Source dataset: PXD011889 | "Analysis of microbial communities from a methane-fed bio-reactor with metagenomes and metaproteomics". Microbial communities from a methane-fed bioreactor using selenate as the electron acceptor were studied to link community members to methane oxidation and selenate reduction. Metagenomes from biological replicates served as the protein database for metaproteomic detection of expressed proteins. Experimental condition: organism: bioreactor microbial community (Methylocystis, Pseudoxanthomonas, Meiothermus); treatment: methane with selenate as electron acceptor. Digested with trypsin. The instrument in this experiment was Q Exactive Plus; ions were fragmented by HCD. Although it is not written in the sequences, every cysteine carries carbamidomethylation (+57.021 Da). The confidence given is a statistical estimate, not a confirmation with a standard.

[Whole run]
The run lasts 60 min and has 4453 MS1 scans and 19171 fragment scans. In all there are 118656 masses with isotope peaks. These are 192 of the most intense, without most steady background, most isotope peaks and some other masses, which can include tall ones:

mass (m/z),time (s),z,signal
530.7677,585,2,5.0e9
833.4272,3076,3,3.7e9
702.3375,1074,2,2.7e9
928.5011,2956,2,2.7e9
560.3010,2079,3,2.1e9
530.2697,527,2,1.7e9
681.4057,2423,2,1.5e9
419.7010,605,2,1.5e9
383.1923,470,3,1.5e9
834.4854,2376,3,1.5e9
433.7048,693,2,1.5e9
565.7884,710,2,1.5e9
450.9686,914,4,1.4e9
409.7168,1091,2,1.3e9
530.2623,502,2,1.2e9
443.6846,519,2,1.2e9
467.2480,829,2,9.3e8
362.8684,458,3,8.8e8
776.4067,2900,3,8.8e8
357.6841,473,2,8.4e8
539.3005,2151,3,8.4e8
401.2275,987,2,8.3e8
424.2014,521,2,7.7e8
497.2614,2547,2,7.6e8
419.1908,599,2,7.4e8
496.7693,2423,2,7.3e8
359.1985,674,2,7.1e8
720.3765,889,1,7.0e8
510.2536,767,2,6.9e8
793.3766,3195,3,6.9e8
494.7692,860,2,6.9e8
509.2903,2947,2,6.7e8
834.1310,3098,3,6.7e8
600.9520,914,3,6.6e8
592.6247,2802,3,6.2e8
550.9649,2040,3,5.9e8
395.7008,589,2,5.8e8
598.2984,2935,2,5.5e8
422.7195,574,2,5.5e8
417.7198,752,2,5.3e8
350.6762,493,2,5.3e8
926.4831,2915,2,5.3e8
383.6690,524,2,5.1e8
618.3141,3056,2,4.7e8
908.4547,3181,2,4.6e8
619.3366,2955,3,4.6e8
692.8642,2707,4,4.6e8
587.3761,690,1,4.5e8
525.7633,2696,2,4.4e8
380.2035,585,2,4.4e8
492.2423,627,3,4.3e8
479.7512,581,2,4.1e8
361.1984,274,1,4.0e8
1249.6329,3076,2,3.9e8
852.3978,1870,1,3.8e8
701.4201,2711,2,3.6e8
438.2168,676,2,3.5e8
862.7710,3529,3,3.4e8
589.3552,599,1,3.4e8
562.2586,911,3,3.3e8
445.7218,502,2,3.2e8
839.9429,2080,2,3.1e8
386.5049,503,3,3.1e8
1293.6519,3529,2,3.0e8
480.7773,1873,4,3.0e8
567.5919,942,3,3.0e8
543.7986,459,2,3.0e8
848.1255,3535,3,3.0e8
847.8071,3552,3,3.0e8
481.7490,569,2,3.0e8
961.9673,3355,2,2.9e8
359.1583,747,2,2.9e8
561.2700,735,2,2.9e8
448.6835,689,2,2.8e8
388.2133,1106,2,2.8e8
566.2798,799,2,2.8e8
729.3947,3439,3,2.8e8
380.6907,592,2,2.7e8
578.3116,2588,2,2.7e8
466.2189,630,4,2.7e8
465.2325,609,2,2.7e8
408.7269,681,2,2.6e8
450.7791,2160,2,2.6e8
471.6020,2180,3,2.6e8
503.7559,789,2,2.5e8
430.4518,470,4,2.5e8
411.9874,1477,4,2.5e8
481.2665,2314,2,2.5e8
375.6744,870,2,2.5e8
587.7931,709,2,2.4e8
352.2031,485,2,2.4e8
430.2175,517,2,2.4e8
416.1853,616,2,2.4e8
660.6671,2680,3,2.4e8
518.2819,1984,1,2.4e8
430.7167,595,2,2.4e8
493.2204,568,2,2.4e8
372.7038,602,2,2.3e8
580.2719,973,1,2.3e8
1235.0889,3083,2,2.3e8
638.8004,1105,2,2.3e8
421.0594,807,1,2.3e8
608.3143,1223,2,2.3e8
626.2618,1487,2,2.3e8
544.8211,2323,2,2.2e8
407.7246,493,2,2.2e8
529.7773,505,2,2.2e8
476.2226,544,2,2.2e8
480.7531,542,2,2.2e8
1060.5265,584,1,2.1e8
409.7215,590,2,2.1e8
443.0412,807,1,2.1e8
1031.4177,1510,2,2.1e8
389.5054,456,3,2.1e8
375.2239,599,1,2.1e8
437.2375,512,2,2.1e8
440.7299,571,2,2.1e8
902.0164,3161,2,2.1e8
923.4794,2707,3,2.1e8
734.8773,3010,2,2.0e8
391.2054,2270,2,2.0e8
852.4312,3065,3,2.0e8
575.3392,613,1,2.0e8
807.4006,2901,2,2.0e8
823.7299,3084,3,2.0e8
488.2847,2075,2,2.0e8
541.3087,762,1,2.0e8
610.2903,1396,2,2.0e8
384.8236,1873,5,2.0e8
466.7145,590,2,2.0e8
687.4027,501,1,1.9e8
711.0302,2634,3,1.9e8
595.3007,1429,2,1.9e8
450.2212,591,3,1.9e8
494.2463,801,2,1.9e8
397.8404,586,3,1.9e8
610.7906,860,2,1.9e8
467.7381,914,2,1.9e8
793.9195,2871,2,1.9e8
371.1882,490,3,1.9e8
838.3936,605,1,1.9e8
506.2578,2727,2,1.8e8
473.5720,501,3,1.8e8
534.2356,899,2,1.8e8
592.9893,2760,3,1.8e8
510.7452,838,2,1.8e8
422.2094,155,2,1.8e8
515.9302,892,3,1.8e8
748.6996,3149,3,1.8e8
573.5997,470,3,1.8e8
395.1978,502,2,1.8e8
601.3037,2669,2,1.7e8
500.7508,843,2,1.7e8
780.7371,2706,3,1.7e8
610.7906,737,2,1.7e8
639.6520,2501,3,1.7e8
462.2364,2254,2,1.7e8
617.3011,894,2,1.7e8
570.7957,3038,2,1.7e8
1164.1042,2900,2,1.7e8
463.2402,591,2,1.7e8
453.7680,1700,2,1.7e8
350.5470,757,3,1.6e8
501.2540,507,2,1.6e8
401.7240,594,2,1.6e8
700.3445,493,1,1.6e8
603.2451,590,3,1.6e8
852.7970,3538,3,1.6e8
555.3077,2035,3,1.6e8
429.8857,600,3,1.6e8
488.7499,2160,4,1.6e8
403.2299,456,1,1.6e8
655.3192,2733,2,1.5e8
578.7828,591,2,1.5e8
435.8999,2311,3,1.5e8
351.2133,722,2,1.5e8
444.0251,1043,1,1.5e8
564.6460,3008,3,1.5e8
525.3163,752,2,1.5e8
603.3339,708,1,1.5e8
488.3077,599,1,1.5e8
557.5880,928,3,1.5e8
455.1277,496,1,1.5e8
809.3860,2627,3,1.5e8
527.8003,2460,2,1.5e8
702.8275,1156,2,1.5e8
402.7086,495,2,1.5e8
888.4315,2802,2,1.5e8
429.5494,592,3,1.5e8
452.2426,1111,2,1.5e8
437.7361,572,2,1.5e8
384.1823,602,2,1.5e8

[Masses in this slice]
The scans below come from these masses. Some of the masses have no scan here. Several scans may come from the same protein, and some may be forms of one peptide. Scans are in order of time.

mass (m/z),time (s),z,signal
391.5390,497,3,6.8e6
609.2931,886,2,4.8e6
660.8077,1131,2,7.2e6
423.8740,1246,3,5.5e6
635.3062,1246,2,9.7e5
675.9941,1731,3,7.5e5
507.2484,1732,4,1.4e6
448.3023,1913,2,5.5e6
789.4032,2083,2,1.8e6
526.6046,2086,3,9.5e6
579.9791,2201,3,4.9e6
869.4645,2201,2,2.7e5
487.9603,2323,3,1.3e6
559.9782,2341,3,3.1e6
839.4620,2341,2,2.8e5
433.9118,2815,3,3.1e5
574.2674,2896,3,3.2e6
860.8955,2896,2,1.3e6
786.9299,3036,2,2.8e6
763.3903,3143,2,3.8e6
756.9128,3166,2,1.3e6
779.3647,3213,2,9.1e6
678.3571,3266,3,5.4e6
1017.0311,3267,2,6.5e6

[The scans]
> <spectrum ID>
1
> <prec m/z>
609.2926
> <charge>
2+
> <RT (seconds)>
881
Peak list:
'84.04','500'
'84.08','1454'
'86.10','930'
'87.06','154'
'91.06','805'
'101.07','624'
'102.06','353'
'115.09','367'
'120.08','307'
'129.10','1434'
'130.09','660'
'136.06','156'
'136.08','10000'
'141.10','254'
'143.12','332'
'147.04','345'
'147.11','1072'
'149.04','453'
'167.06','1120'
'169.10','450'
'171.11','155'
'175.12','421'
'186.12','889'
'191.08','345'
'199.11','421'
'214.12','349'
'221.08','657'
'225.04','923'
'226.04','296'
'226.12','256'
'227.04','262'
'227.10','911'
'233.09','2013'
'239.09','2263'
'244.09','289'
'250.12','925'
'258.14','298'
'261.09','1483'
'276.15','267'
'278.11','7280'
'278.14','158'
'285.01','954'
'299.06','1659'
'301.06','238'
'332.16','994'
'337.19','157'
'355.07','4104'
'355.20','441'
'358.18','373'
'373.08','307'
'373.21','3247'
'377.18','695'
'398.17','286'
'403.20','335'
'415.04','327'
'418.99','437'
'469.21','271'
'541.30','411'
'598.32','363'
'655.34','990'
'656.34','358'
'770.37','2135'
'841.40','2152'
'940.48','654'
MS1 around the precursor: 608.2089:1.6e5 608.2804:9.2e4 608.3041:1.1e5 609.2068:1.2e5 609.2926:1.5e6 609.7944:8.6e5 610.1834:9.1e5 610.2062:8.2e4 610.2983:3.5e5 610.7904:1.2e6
Peak identities: 136.08 [immonium Y]; 278.11 [b_2]; 373.21 [y_3]; 841.40 [y_9]; 770.37 [y_8]; 261.09 [b_2-NH3]; 84.08 [immonium K-NH3]; 129.10 [y_1-H2O]; 147.11 [y_1]; 655.34 [y_7]; 250.12 [a_2]; 227.10 [PE internal]; 186.12 [NV-CO internal]; 377.18 [b_3]; 130.09 [y_1-NH3]; 940.48 [y_10]; 84.04 [immonium E-H2O]; 169.10 [PA internal]; 355.20 [y_3-H2O]; 199.11 [PE-CO internal]; 541.30 [y_5]; 598.32 [y_6]; 102.06 [immonium E]; 214.12 [NV internal]; 143.12 [VA-CO internal]; 258.14 [y_2-H2O]; 244.09 [AN(+0.98)G internal]; 276.15 [y_2]; 226.12 [GPA internal]; 141.10 [PA-CO internal]; 171.11 [VA internal]; 87.06 [immonium N]
Ranking:
1. YNVAN(+0.98)GGPAPEK, confident, 99%

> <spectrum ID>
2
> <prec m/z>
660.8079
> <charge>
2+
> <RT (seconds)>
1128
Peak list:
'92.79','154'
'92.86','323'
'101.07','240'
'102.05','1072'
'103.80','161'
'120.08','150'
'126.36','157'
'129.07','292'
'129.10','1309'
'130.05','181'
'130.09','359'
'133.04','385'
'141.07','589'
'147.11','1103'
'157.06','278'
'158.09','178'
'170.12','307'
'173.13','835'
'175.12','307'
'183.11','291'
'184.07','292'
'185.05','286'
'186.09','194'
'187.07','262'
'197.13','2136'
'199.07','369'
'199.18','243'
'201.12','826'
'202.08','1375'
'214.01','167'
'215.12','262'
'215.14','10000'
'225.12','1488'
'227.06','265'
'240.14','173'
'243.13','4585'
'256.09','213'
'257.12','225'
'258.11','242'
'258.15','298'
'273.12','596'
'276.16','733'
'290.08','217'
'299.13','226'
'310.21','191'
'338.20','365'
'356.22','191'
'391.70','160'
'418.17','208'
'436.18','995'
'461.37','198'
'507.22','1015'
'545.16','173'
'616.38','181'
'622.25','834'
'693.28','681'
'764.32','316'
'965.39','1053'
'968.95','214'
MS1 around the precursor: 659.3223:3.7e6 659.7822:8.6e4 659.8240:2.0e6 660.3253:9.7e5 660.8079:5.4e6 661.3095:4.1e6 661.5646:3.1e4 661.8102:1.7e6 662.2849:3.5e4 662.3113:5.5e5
Peak identities: 215.14 [a_2]; 243.13 [b_2]; 225.12 [b_2-H2O]; 202.08 [SN internal]; 129.10 [y_1-H2O]; 147.11 [y_1]; 102.05 [a_1]; 965.39 [y_9]; 507.22 [y_4]; 436.18 [y_3]; 173.13 [IS-CO internal]; 622.25 [y_5]; 201.12 [IS internal]; 276.16 [y_2]; 693.28 [y_6]; 273.12 [SNA internal]; 133.04 [immonium C(cam)]; 338.20 [b_3-H2O]; 130.09 [y_1-NH3]; 764.32 [y_7]; 258.15 [y_2-H2O]; 184.07 [SN-H2O internal]; 183.11 [IS-H2O internal]; 187.07 [AD internal]; 258.11 [AAD internal]; 257.12 [NAA internal]; 290.08 [CE internal]; 418.17 [y_3-H2O]; 186.09 [NA internal]; 356.22 [b_3]; 158.09 [NA-CO internal]
Ranking:
1. ELISNAADACEK, confident, 99%

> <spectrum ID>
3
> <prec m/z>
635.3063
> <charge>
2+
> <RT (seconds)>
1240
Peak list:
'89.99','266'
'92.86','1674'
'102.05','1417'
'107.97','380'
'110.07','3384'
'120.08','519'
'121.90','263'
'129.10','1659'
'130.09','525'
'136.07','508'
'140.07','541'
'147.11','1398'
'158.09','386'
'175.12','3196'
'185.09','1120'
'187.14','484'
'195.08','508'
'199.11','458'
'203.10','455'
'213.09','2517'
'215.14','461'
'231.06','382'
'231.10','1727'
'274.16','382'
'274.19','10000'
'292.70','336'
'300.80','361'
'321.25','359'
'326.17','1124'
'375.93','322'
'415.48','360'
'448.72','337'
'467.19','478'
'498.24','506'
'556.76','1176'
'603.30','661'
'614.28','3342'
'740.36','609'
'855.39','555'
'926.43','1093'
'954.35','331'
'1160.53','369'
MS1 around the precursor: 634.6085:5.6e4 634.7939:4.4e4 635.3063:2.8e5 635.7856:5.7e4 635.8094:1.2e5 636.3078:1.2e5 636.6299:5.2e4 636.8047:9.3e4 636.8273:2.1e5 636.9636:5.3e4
Peak identities: 274.19 [y_2]; 110.07 [immonium H]; 175.12 [y_1]; 213.09 [b_2-H2O]; 231.10 [b_2]; 102.05 [a_1]; 326.17 [b_3-H2O]; 926.43 [y_8]; 603.30 [y_5]; 740.36 [y_6]; 855.39 [y_7]; 187.14 [TL-CO internal]; 467.19 [DHVD internal]; 215.14 [TL internal]; 203.10 [a_2]; 158.09 [y_1-NH3]; 231.06 [DD internal]
Ranking:
1. ETLADHVDDVR, confident, 99%

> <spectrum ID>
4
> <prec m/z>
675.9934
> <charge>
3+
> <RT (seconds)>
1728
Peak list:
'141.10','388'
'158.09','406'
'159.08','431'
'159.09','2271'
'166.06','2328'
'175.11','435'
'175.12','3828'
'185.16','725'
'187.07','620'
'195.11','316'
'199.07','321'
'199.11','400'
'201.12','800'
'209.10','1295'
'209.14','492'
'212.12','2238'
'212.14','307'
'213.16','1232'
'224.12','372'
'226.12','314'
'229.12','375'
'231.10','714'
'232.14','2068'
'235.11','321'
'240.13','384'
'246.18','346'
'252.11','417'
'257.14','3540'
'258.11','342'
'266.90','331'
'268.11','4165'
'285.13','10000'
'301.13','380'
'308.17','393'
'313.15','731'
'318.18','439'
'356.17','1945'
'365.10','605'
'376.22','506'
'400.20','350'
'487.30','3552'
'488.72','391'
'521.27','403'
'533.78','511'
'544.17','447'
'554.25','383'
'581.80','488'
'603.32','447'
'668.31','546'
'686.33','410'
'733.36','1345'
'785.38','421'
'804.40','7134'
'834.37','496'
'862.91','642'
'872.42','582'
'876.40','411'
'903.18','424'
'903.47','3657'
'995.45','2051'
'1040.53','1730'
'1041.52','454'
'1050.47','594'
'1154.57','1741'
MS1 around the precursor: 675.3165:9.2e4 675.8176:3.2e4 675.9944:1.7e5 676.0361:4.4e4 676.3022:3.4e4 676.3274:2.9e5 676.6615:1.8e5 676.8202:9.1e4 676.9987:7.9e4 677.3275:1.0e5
Peak identities: 285.13 [b_2]; 804.40 [y_7]; 175.12 [y_1]; 903.47 [y_8]; 487.30 [y_4]; 257.14 [a_2]; 159.09 [immonium W]; 356.17 [b_3]; 1154.57 [y_10]; 1040.53 [y_9]; 733.36 [y_6]; 209.10 [HA internal]; 862.91 [y_16-NH3(2+)]; 668.31 [b_7-H2O]; 834.37 [b_15(2+)]; 159.08 [TG internal]; 785.38 [y_14(2+)]; 252.11 [NH internal]; 686.33 [b_7]; 158.09 [y_1-NH3]; 308.17 [HVA internal]; 301.13 [WN internal]; 224.12 [NH-CO internal]
Ranking:
1. FHATGTAWNHVAMDQAIR, confident, 99%

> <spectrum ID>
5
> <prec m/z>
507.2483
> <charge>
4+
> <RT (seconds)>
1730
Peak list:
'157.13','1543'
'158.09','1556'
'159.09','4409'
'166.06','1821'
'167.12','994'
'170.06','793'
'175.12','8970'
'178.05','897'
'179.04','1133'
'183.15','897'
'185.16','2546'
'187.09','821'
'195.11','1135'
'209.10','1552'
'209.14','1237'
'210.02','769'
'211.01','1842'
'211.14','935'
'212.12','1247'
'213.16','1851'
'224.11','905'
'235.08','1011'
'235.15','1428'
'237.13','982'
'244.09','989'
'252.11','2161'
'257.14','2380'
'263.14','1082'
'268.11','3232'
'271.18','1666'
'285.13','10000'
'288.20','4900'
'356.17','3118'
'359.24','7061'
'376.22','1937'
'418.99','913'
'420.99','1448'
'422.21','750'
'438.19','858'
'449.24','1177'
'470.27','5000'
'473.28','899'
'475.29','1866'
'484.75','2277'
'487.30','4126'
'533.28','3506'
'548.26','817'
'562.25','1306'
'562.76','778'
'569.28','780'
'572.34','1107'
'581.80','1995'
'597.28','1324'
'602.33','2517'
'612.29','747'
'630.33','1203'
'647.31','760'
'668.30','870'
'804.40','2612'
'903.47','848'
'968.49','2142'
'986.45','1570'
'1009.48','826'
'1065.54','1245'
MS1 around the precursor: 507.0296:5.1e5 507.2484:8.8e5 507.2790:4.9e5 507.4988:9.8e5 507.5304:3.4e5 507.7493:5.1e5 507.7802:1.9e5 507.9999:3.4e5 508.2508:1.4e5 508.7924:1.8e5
Same neutral mass as scan 4, in a different charge state and at about the same time. Shared peaks include scan 4's b_2, b_3, y_1, y_4, y_7 and y_8.
Peak identities: 285.13 [b_2]; 175.12 [y_1]; 359.24 [y_3]; 470.27 [y_4-NH3]; 288.20 [y_2]; 159.09 [immonium W]; 487.30 [y_4]; 356.17 [b_3]; 804.40 [y_7]; 602.33 [y_5]; 257.14 [a_2]; 252.11 [NH internal]; 271.18 [y_2-NH3]; 986.45 [b_9]; 158.09 [y_1-NH3]; 209.10 [HA internal]; 597.28 [b_6-H2O]; 209.14 [HV-CO internal]; 244.09 [DQ internal]; 237.13 [HV internal]; 224.11 [NH-CO internal]; 438.19 [WNH internal]; 903.47 [y_8]; 569.28 [y_10-NH3(2+)]; 647.31 [b_12(2+)]; 422.21 [NHVA internal]
Ranking:
1. FHATGTAWNHVAMDQAIR, confident, 99%

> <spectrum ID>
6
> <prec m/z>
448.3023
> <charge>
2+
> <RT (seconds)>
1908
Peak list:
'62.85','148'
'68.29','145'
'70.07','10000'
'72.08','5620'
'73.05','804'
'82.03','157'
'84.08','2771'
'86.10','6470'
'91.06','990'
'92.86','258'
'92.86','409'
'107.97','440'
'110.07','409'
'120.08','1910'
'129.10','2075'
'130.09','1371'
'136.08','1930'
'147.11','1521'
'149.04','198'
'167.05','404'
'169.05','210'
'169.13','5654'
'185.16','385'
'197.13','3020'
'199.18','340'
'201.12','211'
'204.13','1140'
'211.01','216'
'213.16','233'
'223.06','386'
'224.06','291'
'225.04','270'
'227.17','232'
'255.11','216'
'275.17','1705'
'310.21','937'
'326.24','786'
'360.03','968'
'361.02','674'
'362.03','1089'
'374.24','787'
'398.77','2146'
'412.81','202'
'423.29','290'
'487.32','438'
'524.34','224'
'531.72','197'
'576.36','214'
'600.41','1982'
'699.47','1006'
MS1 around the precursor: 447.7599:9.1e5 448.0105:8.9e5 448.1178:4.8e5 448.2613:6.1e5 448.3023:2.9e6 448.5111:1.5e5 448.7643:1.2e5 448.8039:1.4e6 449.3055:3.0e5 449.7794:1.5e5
Peak identities: 70.07 [immonium P]; 86.10 [immonium L/I]; 169.13 [a_2]; 72.08 [immonium V]; 197.13 [b_2]; 84.08 [immonium K-NH3]; 398.77 [y_8(2+)]; 129.10 [y_1-H2O]; 600.41 [y_6]; 275.17 [y_3]; 147.11 [y_1]; 130.09 [y_1-NH3]; 204.13 [y_2]; 699.47 [y_7]; 310.21 [PVL internal]; 374.24 [y_4]; 326.24 [VLL internal]; 487.32 [y_5]; 185.16 [VL-CO internal]; 199.18 [LL-CO internal]; 423.29 [PVLL internal]; 213.16 [VL internal]; 227.17 [LL internal]
Ranking:
1. VPVLLVAGK, confident, 99%

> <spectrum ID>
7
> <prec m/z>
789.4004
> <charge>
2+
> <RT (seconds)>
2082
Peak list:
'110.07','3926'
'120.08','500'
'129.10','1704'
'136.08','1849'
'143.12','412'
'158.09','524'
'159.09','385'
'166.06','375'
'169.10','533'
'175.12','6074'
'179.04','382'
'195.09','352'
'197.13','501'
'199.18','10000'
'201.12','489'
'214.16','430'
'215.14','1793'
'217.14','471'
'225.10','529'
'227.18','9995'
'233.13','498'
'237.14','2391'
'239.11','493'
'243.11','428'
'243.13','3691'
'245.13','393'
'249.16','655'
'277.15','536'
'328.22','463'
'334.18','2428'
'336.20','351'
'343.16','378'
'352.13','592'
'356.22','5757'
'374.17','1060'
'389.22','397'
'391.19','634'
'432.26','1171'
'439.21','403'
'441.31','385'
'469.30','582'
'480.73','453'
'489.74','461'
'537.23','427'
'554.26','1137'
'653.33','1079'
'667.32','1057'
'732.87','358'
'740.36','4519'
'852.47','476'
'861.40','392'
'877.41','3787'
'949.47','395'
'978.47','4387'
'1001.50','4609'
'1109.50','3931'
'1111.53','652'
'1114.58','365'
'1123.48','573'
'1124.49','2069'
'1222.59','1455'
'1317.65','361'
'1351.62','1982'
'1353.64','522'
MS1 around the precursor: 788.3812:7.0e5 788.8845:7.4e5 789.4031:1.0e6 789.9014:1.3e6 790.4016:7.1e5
Peak identities: 199.18 [a_2]; 227.18 [b_2]; 175.12 [y_1]; 356.22 [b_3]; 740.36 [y_6]; 978.47 [y_8]; 1109.50 [y_9]; 110.07 [immonium H]; 877.41 [y_7]; 243.13 [LE internal]; 136.08 [immonium Y]; 215.14 [LE-CO internal]; 1222.59 [y_10]; 554.26 [y_4]; 653.33 [y_5]; 374.17 [ELM internal]; 667.32 [y_11-H2O(2+)]; 391.19 [y_3]; 469.30 [b_4]; 225.10 [HS internal]; 158.09 [y_1-NH3]; 239.11 [TH internal]; 217.14 [LM-CO internal]; 328.22 [a_3]; 489.74 [y_8(2+)]; 480.73 [y_8-H2O(2+)]; 537.23 [y_4-NH3]; 439.21 [y_7(2+)]; 245.13 [LM internal]; 441.31 [a_4]; 732.87 [y_12(2+)]
Ranking:
1. LLELMTHSVYSER, confident, 99%

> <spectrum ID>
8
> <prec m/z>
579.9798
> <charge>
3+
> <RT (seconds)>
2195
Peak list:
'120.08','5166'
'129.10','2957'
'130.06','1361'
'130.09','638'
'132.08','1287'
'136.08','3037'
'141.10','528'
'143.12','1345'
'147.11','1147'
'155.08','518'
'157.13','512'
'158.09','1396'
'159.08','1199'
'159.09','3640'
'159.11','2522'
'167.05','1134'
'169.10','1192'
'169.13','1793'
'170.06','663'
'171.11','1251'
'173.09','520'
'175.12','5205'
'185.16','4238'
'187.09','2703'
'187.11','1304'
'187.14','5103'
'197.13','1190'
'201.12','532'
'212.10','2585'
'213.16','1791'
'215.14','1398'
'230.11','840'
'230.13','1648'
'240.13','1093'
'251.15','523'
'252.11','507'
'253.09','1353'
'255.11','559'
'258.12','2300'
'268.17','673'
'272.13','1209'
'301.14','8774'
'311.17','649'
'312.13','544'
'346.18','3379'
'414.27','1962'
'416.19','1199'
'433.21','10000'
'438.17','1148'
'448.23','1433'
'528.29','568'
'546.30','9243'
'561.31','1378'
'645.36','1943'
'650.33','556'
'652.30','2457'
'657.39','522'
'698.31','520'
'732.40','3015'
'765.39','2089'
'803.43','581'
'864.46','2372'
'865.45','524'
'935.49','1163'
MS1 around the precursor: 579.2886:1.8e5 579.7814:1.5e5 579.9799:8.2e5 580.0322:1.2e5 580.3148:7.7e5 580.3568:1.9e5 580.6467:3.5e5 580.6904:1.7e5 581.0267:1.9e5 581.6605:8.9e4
Peak identities: 433.21 [y_4]; 546.30 [y_5]; 175.12 [y_1]; 187.14 [a_2]; 185.16 [LV-CO internal]; 346.18 [y_3]; 732.40 [y_7]; 159.11 [SV-CO internal]; 652.30 [b_6]; 864.46 [b_8]; 765.39 [b_7]; 645.36 [y_6]; 213.16 [LV internal]; 215.14 [b_2]; 158.09 [y_1-NH3]; 253.09 [HD internal]; 143.12 [VA-CO internal]; 187.11 [SV internal]; 171.11 [VA internal]; 272.13 [y_2-NH3]; 159.08 [AS internal]; 416.19 [y_4-NH3]; 169.10 [SV-H2O internal]; 197.13 [b_2-H2O]; 935.49 [b_9]; 438.17 [NAHD internal]; 311.17 [b_3-H2O]; 803.43 [y_8]; 528.29 [y_5-H2O]; 201.12 [LS internal]
Ranking:
1. TINAHDLVAASVLSGNR, confident, 99%

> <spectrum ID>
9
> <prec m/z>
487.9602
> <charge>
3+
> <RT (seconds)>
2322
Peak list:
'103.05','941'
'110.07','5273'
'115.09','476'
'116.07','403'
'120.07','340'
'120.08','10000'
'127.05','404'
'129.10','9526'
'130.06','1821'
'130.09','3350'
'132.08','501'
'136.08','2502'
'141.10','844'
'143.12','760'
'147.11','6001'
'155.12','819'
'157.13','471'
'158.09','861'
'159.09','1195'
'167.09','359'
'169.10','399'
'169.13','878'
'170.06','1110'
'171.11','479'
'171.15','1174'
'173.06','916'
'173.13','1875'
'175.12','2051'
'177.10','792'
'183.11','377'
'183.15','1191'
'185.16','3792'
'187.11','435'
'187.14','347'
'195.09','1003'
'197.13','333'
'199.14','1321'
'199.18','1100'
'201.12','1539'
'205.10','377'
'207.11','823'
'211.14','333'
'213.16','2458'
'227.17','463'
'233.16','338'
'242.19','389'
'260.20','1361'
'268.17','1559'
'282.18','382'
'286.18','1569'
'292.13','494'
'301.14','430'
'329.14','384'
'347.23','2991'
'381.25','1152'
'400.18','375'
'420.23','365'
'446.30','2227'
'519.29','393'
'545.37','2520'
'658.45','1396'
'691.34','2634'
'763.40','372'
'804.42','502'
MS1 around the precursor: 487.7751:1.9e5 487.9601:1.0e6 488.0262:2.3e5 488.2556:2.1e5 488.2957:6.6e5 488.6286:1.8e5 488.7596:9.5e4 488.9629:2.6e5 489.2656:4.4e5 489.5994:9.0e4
Peak identities: 129.10 [y_1-H2O]; 147.11 [y_1]; 130.09 [y_1-NH3]; 347.23 [y_3]; 691.34 [b_7]; 545.37 [y_5]; 136.08 [immonium Y]; 446.30 [y_4]; 286.18 [VVS internal]; 268.17 [VVS-H2O internal]; 658.45 [y_6]; 260.20 [y_2]; 804.42 [b_8]; 292.13 [YAG internal]; 519.29 [b_5]; 242.19 [y_2-H2O]; 329.14 [GVGD internal]; 420.23 [b_4]
Ranking:
1. KYAGVGDIIVVSIK, confident, 99%

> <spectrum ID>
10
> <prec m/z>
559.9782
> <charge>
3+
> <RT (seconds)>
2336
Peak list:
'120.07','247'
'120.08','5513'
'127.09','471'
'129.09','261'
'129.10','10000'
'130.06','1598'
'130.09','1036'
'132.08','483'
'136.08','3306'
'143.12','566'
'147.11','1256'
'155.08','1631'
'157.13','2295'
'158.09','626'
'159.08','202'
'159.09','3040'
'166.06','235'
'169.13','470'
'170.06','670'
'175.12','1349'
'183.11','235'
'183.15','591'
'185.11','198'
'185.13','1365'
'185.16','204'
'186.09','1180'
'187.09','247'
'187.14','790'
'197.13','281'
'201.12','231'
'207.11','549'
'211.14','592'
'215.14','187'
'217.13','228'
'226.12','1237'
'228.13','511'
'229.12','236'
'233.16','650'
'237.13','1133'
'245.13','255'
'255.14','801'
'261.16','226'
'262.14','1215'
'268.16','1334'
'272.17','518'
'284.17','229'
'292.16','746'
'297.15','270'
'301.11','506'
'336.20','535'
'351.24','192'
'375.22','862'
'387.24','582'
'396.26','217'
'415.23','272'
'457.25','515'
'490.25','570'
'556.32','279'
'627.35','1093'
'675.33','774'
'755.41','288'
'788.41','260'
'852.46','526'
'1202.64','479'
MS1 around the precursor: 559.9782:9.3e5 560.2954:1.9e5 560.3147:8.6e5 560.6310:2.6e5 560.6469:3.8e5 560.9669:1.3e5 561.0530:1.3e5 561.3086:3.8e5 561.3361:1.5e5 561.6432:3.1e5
Peak identities: 129.10 [y_1-H2O]; 120.08 [immonium F]; 136.08 [immonium Y]; 157.13 [a_2]; 185.13 [b_2]; 268.16 [PGL internal]; 147.11 [y_1]; 262.14 [y_2]; 130.09 [y_1-NH3]; 375.22 [y_3]; 675.33 [y_6]; 490.25 [y_4]; 301.11 [NAD internal]; 1202.64 [y_11]; 415.23 [PGLF internal]; 788.41 [y_7]; 396.26 [KPGL internal]
Ranking:
1. IAYKPGLFLNADLDK, confident, 99%

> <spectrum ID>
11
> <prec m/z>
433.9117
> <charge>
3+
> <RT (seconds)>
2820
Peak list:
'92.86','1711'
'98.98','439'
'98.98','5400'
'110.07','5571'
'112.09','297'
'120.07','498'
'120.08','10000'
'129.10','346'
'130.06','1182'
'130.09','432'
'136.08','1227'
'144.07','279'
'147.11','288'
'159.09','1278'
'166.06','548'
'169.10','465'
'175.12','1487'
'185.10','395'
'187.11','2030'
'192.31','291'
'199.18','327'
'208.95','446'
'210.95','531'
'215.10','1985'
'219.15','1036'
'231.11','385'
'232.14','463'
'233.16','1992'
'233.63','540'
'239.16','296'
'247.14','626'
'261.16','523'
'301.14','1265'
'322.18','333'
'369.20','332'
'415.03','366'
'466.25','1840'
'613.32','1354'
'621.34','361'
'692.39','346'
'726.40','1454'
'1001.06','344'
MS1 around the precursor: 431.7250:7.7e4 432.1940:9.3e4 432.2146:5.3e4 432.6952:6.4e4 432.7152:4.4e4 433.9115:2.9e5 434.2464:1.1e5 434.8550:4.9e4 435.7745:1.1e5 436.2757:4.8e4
Peak identities: 120.08 [immonium F]; 110.07 [immonium H]; 187.11 [a_2]; 233.16 [FI-CO internal]; 215.10 [b_2]; 466.25 [y_4]; 175.12 [y_1]; 726.40 [y_6]; 613.32 [y_5]; 219.15 [VF-CO internal]; 247.14 [VF internal]; 233.63 [y_4(2+)]; 261.16 [FI internal]; 232.14 [y_2]; 185.10 [y_3(2+)]; 369.20 [y_3]; 112.09 [immonium R-NH3]
Ranking:
1. VDVFILFPHGR, confident, 99%

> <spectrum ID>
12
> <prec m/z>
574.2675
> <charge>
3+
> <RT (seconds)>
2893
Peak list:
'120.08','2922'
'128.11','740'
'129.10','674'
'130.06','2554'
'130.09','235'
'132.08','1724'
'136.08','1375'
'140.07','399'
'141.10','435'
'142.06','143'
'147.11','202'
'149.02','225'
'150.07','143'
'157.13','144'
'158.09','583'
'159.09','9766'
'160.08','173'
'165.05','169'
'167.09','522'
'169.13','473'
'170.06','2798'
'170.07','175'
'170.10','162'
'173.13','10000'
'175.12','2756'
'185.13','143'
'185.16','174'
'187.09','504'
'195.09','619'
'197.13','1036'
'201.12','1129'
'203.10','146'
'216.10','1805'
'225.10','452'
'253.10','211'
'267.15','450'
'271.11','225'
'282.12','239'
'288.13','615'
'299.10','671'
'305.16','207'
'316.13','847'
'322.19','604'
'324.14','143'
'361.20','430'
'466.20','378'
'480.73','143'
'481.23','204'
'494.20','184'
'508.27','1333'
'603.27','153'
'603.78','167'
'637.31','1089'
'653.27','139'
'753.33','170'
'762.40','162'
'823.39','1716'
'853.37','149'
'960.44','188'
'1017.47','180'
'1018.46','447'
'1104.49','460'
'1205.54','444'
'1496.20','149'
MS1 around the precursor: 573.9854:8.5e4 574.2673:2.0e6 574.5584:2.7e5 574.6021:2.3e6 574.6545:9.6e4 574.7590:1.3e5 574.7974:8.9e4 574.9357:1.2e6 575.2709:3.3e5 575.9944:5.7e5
Peak identities: 173.13 [a_2]; 159.09 [immonium W]; 120.08 [immonium F]; 175.12 [y_1]; 823.39 [y_5]; 508.27 [y_3]; 201.12 [b_2]; 637.31 [y_4]; 316.13 [WE internal]; 195.09 [GH internal]; 288.13 [WE-CO internal]; 322.19 [y_2]; 158.09 [y_1-NH3]; 167.09 [GH-CO internal]; 1104.49 [y_8]; 1205.54 [y_9]; 282.12 [SGH internal]; 305.16 [y_2-NH3]; 960.44 [y_6]; 1017.47 [y_7]; 603.78 [y_9(2+) 13C]; 603.27 [y_9(2+)]; 480.73 [y_6(2+)]; 324.14 [HW internal]
Ranking:
1. SLWETSGHWEWFR, confident, 99%

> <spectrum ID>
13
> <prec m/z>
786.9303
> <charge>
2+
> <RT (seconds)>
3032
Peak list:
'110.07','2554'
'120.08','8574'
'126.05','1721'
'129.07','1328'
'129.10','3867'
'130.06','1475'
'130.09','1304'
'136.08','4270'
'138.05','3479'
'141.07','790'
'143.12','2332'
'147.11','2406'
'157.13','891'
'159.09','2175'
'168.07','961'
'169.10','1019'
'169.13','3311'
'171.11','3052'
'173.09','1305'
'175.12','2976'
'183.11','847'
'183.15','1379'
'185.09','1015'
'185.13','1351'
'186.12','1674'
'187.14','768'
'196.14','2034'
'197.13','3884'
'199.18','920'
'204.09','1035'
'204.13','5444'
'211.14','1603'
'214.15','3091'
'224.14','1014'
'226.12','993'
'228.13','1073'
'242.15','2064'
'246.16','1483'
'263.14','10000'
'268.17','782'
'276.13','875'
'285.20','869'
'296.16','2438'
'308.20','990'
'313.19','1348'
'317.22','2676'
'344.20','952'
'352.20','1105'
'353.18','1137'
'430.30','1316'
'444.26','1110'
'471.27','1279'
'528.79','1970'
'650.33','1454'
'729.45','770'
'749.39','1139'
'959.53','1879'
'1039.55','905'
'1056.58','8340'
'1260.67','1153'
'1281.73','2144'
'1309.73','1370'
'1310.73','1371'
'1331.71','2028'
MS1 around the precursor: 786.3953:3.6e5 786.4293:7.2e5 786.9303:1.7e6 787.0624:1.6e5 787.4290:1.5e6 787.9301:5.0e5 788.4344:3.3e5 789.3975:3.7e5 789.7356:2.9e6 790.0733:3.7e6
Peak identities: 120.08 [immonium F]; 1056.58 [y_10]; 214.15 [a_2]; 175.12 [y_1]; 296.16 [b_3-NH3]; 242.15 [b_2]; 1331.71 [y_13]; 528.79 [y_10(2+)]; 959.53 [y_9]; 246.16 [y_2]; 650.33 [y_6]; 313.19 [b_3]; 1260.67 [y_12]; 749.39 [y_7]; 353.18 [b_4-NH3]; 352.20 [b_4-H2O]; 224.14 [b_2-H2O]; 308.20 [PPL internal]; 1039.55 [y_10-NH3]; 276.13 [AGF internal]
Ranking:
1. QLAGFPPLVFAGEAR, confident, 99%

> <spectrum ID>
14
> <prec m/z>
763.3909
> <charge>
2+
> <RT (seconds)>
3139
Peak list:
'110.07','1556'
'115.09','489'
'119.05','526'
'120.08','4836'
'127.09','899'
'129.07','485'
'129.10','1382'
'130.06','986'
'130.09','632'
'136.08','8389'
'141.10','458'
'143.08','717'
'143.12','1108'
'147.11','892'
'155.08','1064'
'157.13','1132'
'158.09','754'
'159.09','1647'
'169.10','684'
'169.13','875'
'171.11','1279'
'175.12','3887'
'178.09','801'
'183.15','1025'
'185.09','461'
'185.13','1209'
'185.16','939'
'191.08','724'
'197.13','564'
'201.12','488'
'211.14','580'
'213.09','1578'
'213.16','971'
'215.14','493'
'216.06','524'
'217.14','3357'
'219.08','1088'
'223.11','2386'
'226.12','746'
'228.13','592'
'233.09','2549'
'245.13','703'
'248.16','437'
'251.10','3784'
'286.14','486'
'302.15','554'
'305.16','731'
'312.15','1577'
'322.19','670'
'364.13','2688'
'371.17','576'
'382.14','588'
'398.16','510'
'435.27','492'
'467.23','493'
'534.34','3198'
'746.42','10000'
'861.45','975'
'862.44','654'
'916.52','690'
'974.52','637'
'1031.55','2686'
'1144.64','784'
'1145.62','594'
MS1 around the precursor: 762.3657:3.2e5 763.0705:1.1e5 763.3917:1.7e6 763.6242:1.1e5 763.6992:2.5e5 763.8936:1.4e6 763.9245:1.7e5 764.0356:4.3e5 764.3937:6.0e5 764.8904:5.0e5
Peak identities: 746.42 [y_6]; 136.08 [immonium Y]; 120.08 [immonium F]; 175.12 [y_1]; 251.10 [b_2]; 217.14 [MI-CO internal]; 534.34 [y_4]; 364.13 [b_3-H2O]; 1031.55 [y_9]; 233.09 [b_2-H2O]; 223.11 [a_2]; 213.09 [DP internal]; 312.15 [PDV internal]; 171.11 [IG internal]; 143.12 [IG-CO internal]; 219.08 [SM internal]; 861.45 [y_7]; 213.16 [VL internal]; 185.16 [VL-CO internal]; 1144.64 [y_10]; 158.09 [y_1-NH3]; 305.16 [y_2-NH3]; 191.08 [SM-CO internal]; 245.13 [MI internal]; 322.19 [y_2]; 974.52 [y_8]; 382.14 [b_3]; 302.15 [MIG internal]; 435.27 [y_3]; 286.14 [GLD internal]; 185.09 [DP-CO internal]
Ranking:
1. YSMIGLDPDVLFR, possible, 50%
2. YSMIGLDPDVIFR, possible, 50%

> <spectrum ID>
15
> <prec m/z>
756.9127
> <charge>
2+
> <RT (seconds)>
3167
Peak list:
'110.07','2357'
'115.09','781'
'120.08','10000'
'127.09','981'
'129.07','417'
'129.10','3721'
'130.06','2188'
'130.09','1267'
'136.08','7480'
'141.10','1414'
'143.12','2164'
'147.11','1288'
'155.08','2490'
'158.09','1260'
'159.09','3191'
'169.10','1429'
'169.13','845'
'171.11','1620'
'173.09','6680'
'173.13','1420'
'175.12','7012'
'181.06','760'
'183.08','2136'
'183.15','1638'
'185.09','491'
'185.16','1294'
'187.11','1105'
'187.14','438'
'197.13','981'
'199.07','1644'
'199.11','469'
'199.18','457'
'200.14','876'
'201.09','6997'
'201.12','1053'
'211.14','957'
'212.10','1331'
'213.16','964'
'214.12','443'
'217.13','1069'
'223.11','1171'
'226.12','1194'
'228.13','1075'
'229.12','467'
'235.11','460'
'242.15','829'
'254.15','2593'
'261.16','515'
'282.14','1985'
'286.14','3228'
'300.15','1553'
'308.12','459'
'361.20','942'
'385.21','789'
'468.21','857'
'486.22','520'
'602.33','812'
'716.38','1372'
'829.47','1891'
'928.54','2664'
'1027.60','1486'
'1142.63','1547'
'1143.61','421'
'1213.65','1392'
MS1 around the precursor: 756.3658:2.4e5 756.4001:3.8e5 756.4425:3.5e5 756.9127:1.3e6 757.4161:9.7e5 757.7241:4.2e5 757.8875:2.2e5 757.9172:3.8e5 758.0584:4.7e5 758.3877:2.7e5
Peak identities: 175.12 [y_1]; 201.09 [b_2]; 173.09 [a_2]; 286.14 [VAD internal]; 159.09 [immonium W]; 928.54 [y_7]; 183.08 [b_2-H2O]; 282.14 [b_3-H2O]; 829.47 [y_6]; 300.15 [b_3]; 1142.63 [y_9]; 1027.60 [y_8]; 716.38 [y_5]; 158.09 [y_1-NH3]; 361.20 [y_2]; 468.21 [b_5-H2O]; 242.15 [AVA internal]; 385.21 [VADV internal]; 486.22 [b_5]
Ranking:
1. EAVADVVLNQLWR, confident, 99%

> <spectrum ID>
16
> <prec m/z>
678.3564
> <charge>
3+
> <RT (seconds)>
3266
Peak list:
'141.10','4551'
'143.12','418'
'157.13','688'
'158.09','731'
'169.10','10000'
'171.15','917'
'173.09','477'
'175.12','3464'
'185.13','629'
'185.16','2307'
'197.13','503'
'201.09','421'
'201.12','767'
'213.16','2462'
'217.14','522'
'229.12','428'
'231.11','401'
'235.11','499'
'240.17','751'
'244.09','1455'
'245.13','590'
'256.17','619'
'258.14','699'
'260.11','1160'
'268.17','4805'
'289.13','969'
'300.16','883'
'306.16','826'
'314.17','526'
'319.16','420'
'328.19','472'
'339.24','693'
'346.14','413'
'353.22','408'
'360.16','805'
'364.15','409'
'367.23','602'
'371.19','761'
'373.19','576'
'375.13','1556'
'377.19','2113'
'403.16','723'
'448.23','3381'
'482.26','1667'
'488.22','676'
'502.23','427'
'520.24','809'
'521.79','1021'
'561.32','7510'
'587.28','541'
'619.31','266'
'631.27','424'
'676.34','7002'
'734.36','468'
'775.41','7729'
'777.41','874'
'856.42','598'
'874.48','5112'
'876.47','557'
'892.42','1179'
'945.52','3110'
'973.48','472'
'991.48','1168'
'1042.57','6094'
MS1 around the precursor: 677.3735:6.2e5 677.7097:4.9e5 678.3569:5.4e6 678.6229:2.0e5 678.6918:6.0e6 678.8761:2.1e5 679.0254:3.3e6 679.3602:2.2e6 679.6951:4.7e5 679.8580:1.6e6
Peak identities: 169.10 [PA internal]; 775.41 [y_7]; 561.32 [y_5]; 676.34 [y_6]; 1042.57 [y_10]; 874.48 [y_8]; 268.17 [VPA internal]; 141.10 [PA-CO internal]; 175.12 [y_1]; 448.23 [y_4]; 945.52 [y_9]; 213.16 [b_2]; 185.16 [a_2]; 377.19 [y_3]; 482.26 [PAVVD internal]; 375.13 [MQD internal]; 244.09 [QD internal]; 892.42 [b_8]; 991.48 [b_9]; 260.11 [MQ internal]; 521.79 [y_10(2+)]; 289.13 [y_2-NH3]; 300.16 [DLA internal]; 306.16 [y_2]; 201.12 [DL-CO internal]; 371.19 [DLAA internal]; 158.09 [y_1-NH3]; 258.14 [TGV internal]; 157.13 [LA-CO internal]; 488.22 [LMQD internal]; 185.13 [LA internal]; 256.17 [LAA internal]; 367.23 [VPAV internal]; 245.13 [LM internal]; 373.19 [LMQ internal]; 587.28 [b_5]; 314.17 [VVD internal]; 217.14 [LM-CO internal]; 197.13 [VP internal]; 973.48 [b_9-H2O]; 328.19 [VDL internal]; 229.12 [DL internal]; 346.14 [DFT-H2O internal]; 364.15 [DFT internal]
Ranking:
1. VLMQDFTGVPAVVDLAAMR, confident, 99%

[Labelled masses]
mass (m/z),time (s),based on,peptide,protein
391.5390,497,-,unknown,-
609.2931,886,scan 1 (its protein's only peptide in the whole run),YNVAN(+0.98)GGPAPEK,"phosphoglucomutase (alpha-D-glucose-1,6-bisphosphate-dependent) (A0A9W6GWG9) (rests on one peptide)"
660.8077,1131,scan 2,ELISNAADACEK,htpG
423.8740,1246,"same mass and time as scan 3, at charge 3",ETLADHVDDVR,a variant or close relative of htpG
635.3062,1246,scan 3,ETLADHVDDVR,a variant or close relative of htpG
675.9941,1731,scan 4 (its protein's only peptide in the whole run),FHATGTAWNHVAMDQAIR,fabB (rests on one peptide)
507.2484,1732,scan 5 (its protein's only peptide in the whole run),FHATGTAWNHVAMDQAIR,fabB (rests on one peptide)
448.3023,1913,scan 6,VPVLLVAGK,thrS
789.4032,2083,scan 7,LLELMTHSVYSER,htpG
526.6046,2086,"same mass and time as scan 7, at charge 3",LLELMTHSVYSER,htpG
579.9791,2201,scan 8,TINAHDLVAASVLSGNR,Aconitate hydratase (A0A9W6LQC5)
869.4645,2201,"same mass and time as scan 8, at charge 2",TINAHDLVAASVLSGNR,Aconitate hydratase (A0A9W6LQC5)
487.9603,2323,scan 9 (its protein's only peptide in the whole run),KYAGVGDIIVVSIK,rplN (rests on one peptide)
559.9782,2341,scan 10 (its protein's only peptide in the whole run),IAYKPGLFLNADLDK,psd (rests on one peptide)
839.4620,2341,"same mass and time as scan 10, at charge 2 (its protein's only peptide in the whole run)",IAYKPGLFLNADLDK,psd (rests on one peptide)
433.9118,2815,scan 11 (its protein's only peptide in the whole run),VDVFILFPHGR,Threonine synthase (A0A3G8M4B8) (rests on one peptide)
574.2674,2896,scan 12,SLWETSGHWEWFR,a variant or close relative of thrS
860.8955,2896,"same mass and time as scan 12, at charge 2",SLWETSGHWEWFR,a variant or close relative of thrS
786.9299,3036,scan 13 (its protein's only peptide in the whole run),QLAGFPPLVFAGEAR,Phospho-2-dehydro-3-deoxyheptonate aldolase (A0ABX6EIY4) (rests on one peptide)
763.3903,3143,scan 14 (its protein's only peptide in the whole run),YSMIGLDPDVLFR (I or L uncertain),trpE (rests on one peptide)
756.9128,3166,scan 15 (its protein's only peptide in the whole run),EAVADVVLNQLWR,DNA gyrase subunit A (A0A9W6LSG0) (rests on one peptide)
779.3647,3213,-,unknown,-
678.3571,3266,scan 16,VLMQDFTGVPAVVDLAAMR,Aconitate hydratase (A0A9W6LQC5)
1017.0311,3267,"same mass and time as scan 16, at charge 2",VLMQDFTGVPAVVDLAAMR,Aconitate hydratase (A0A9W6LQC5)

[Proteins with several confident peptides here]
- Scans 2, 3 and 7: 3 peptides of Chaperone protein HtpG (htpG, A0A9W6LR24, Methylocystis echinoides) or of its close relatives.
- Scans 6 and 12: 2 peptides of Threonine--tRNA ligase (thrS, A0A9W6GVY8, Methylocystis echinoides) or of its close relatives.
- Scans 8 and 16: 2 peptides of Aconitate hydratase (LMG27198_02890, A0A9W6LQC5, Methylocystis echinoides). These scans cover residues 88-106 and 519-535 of its 899 residues.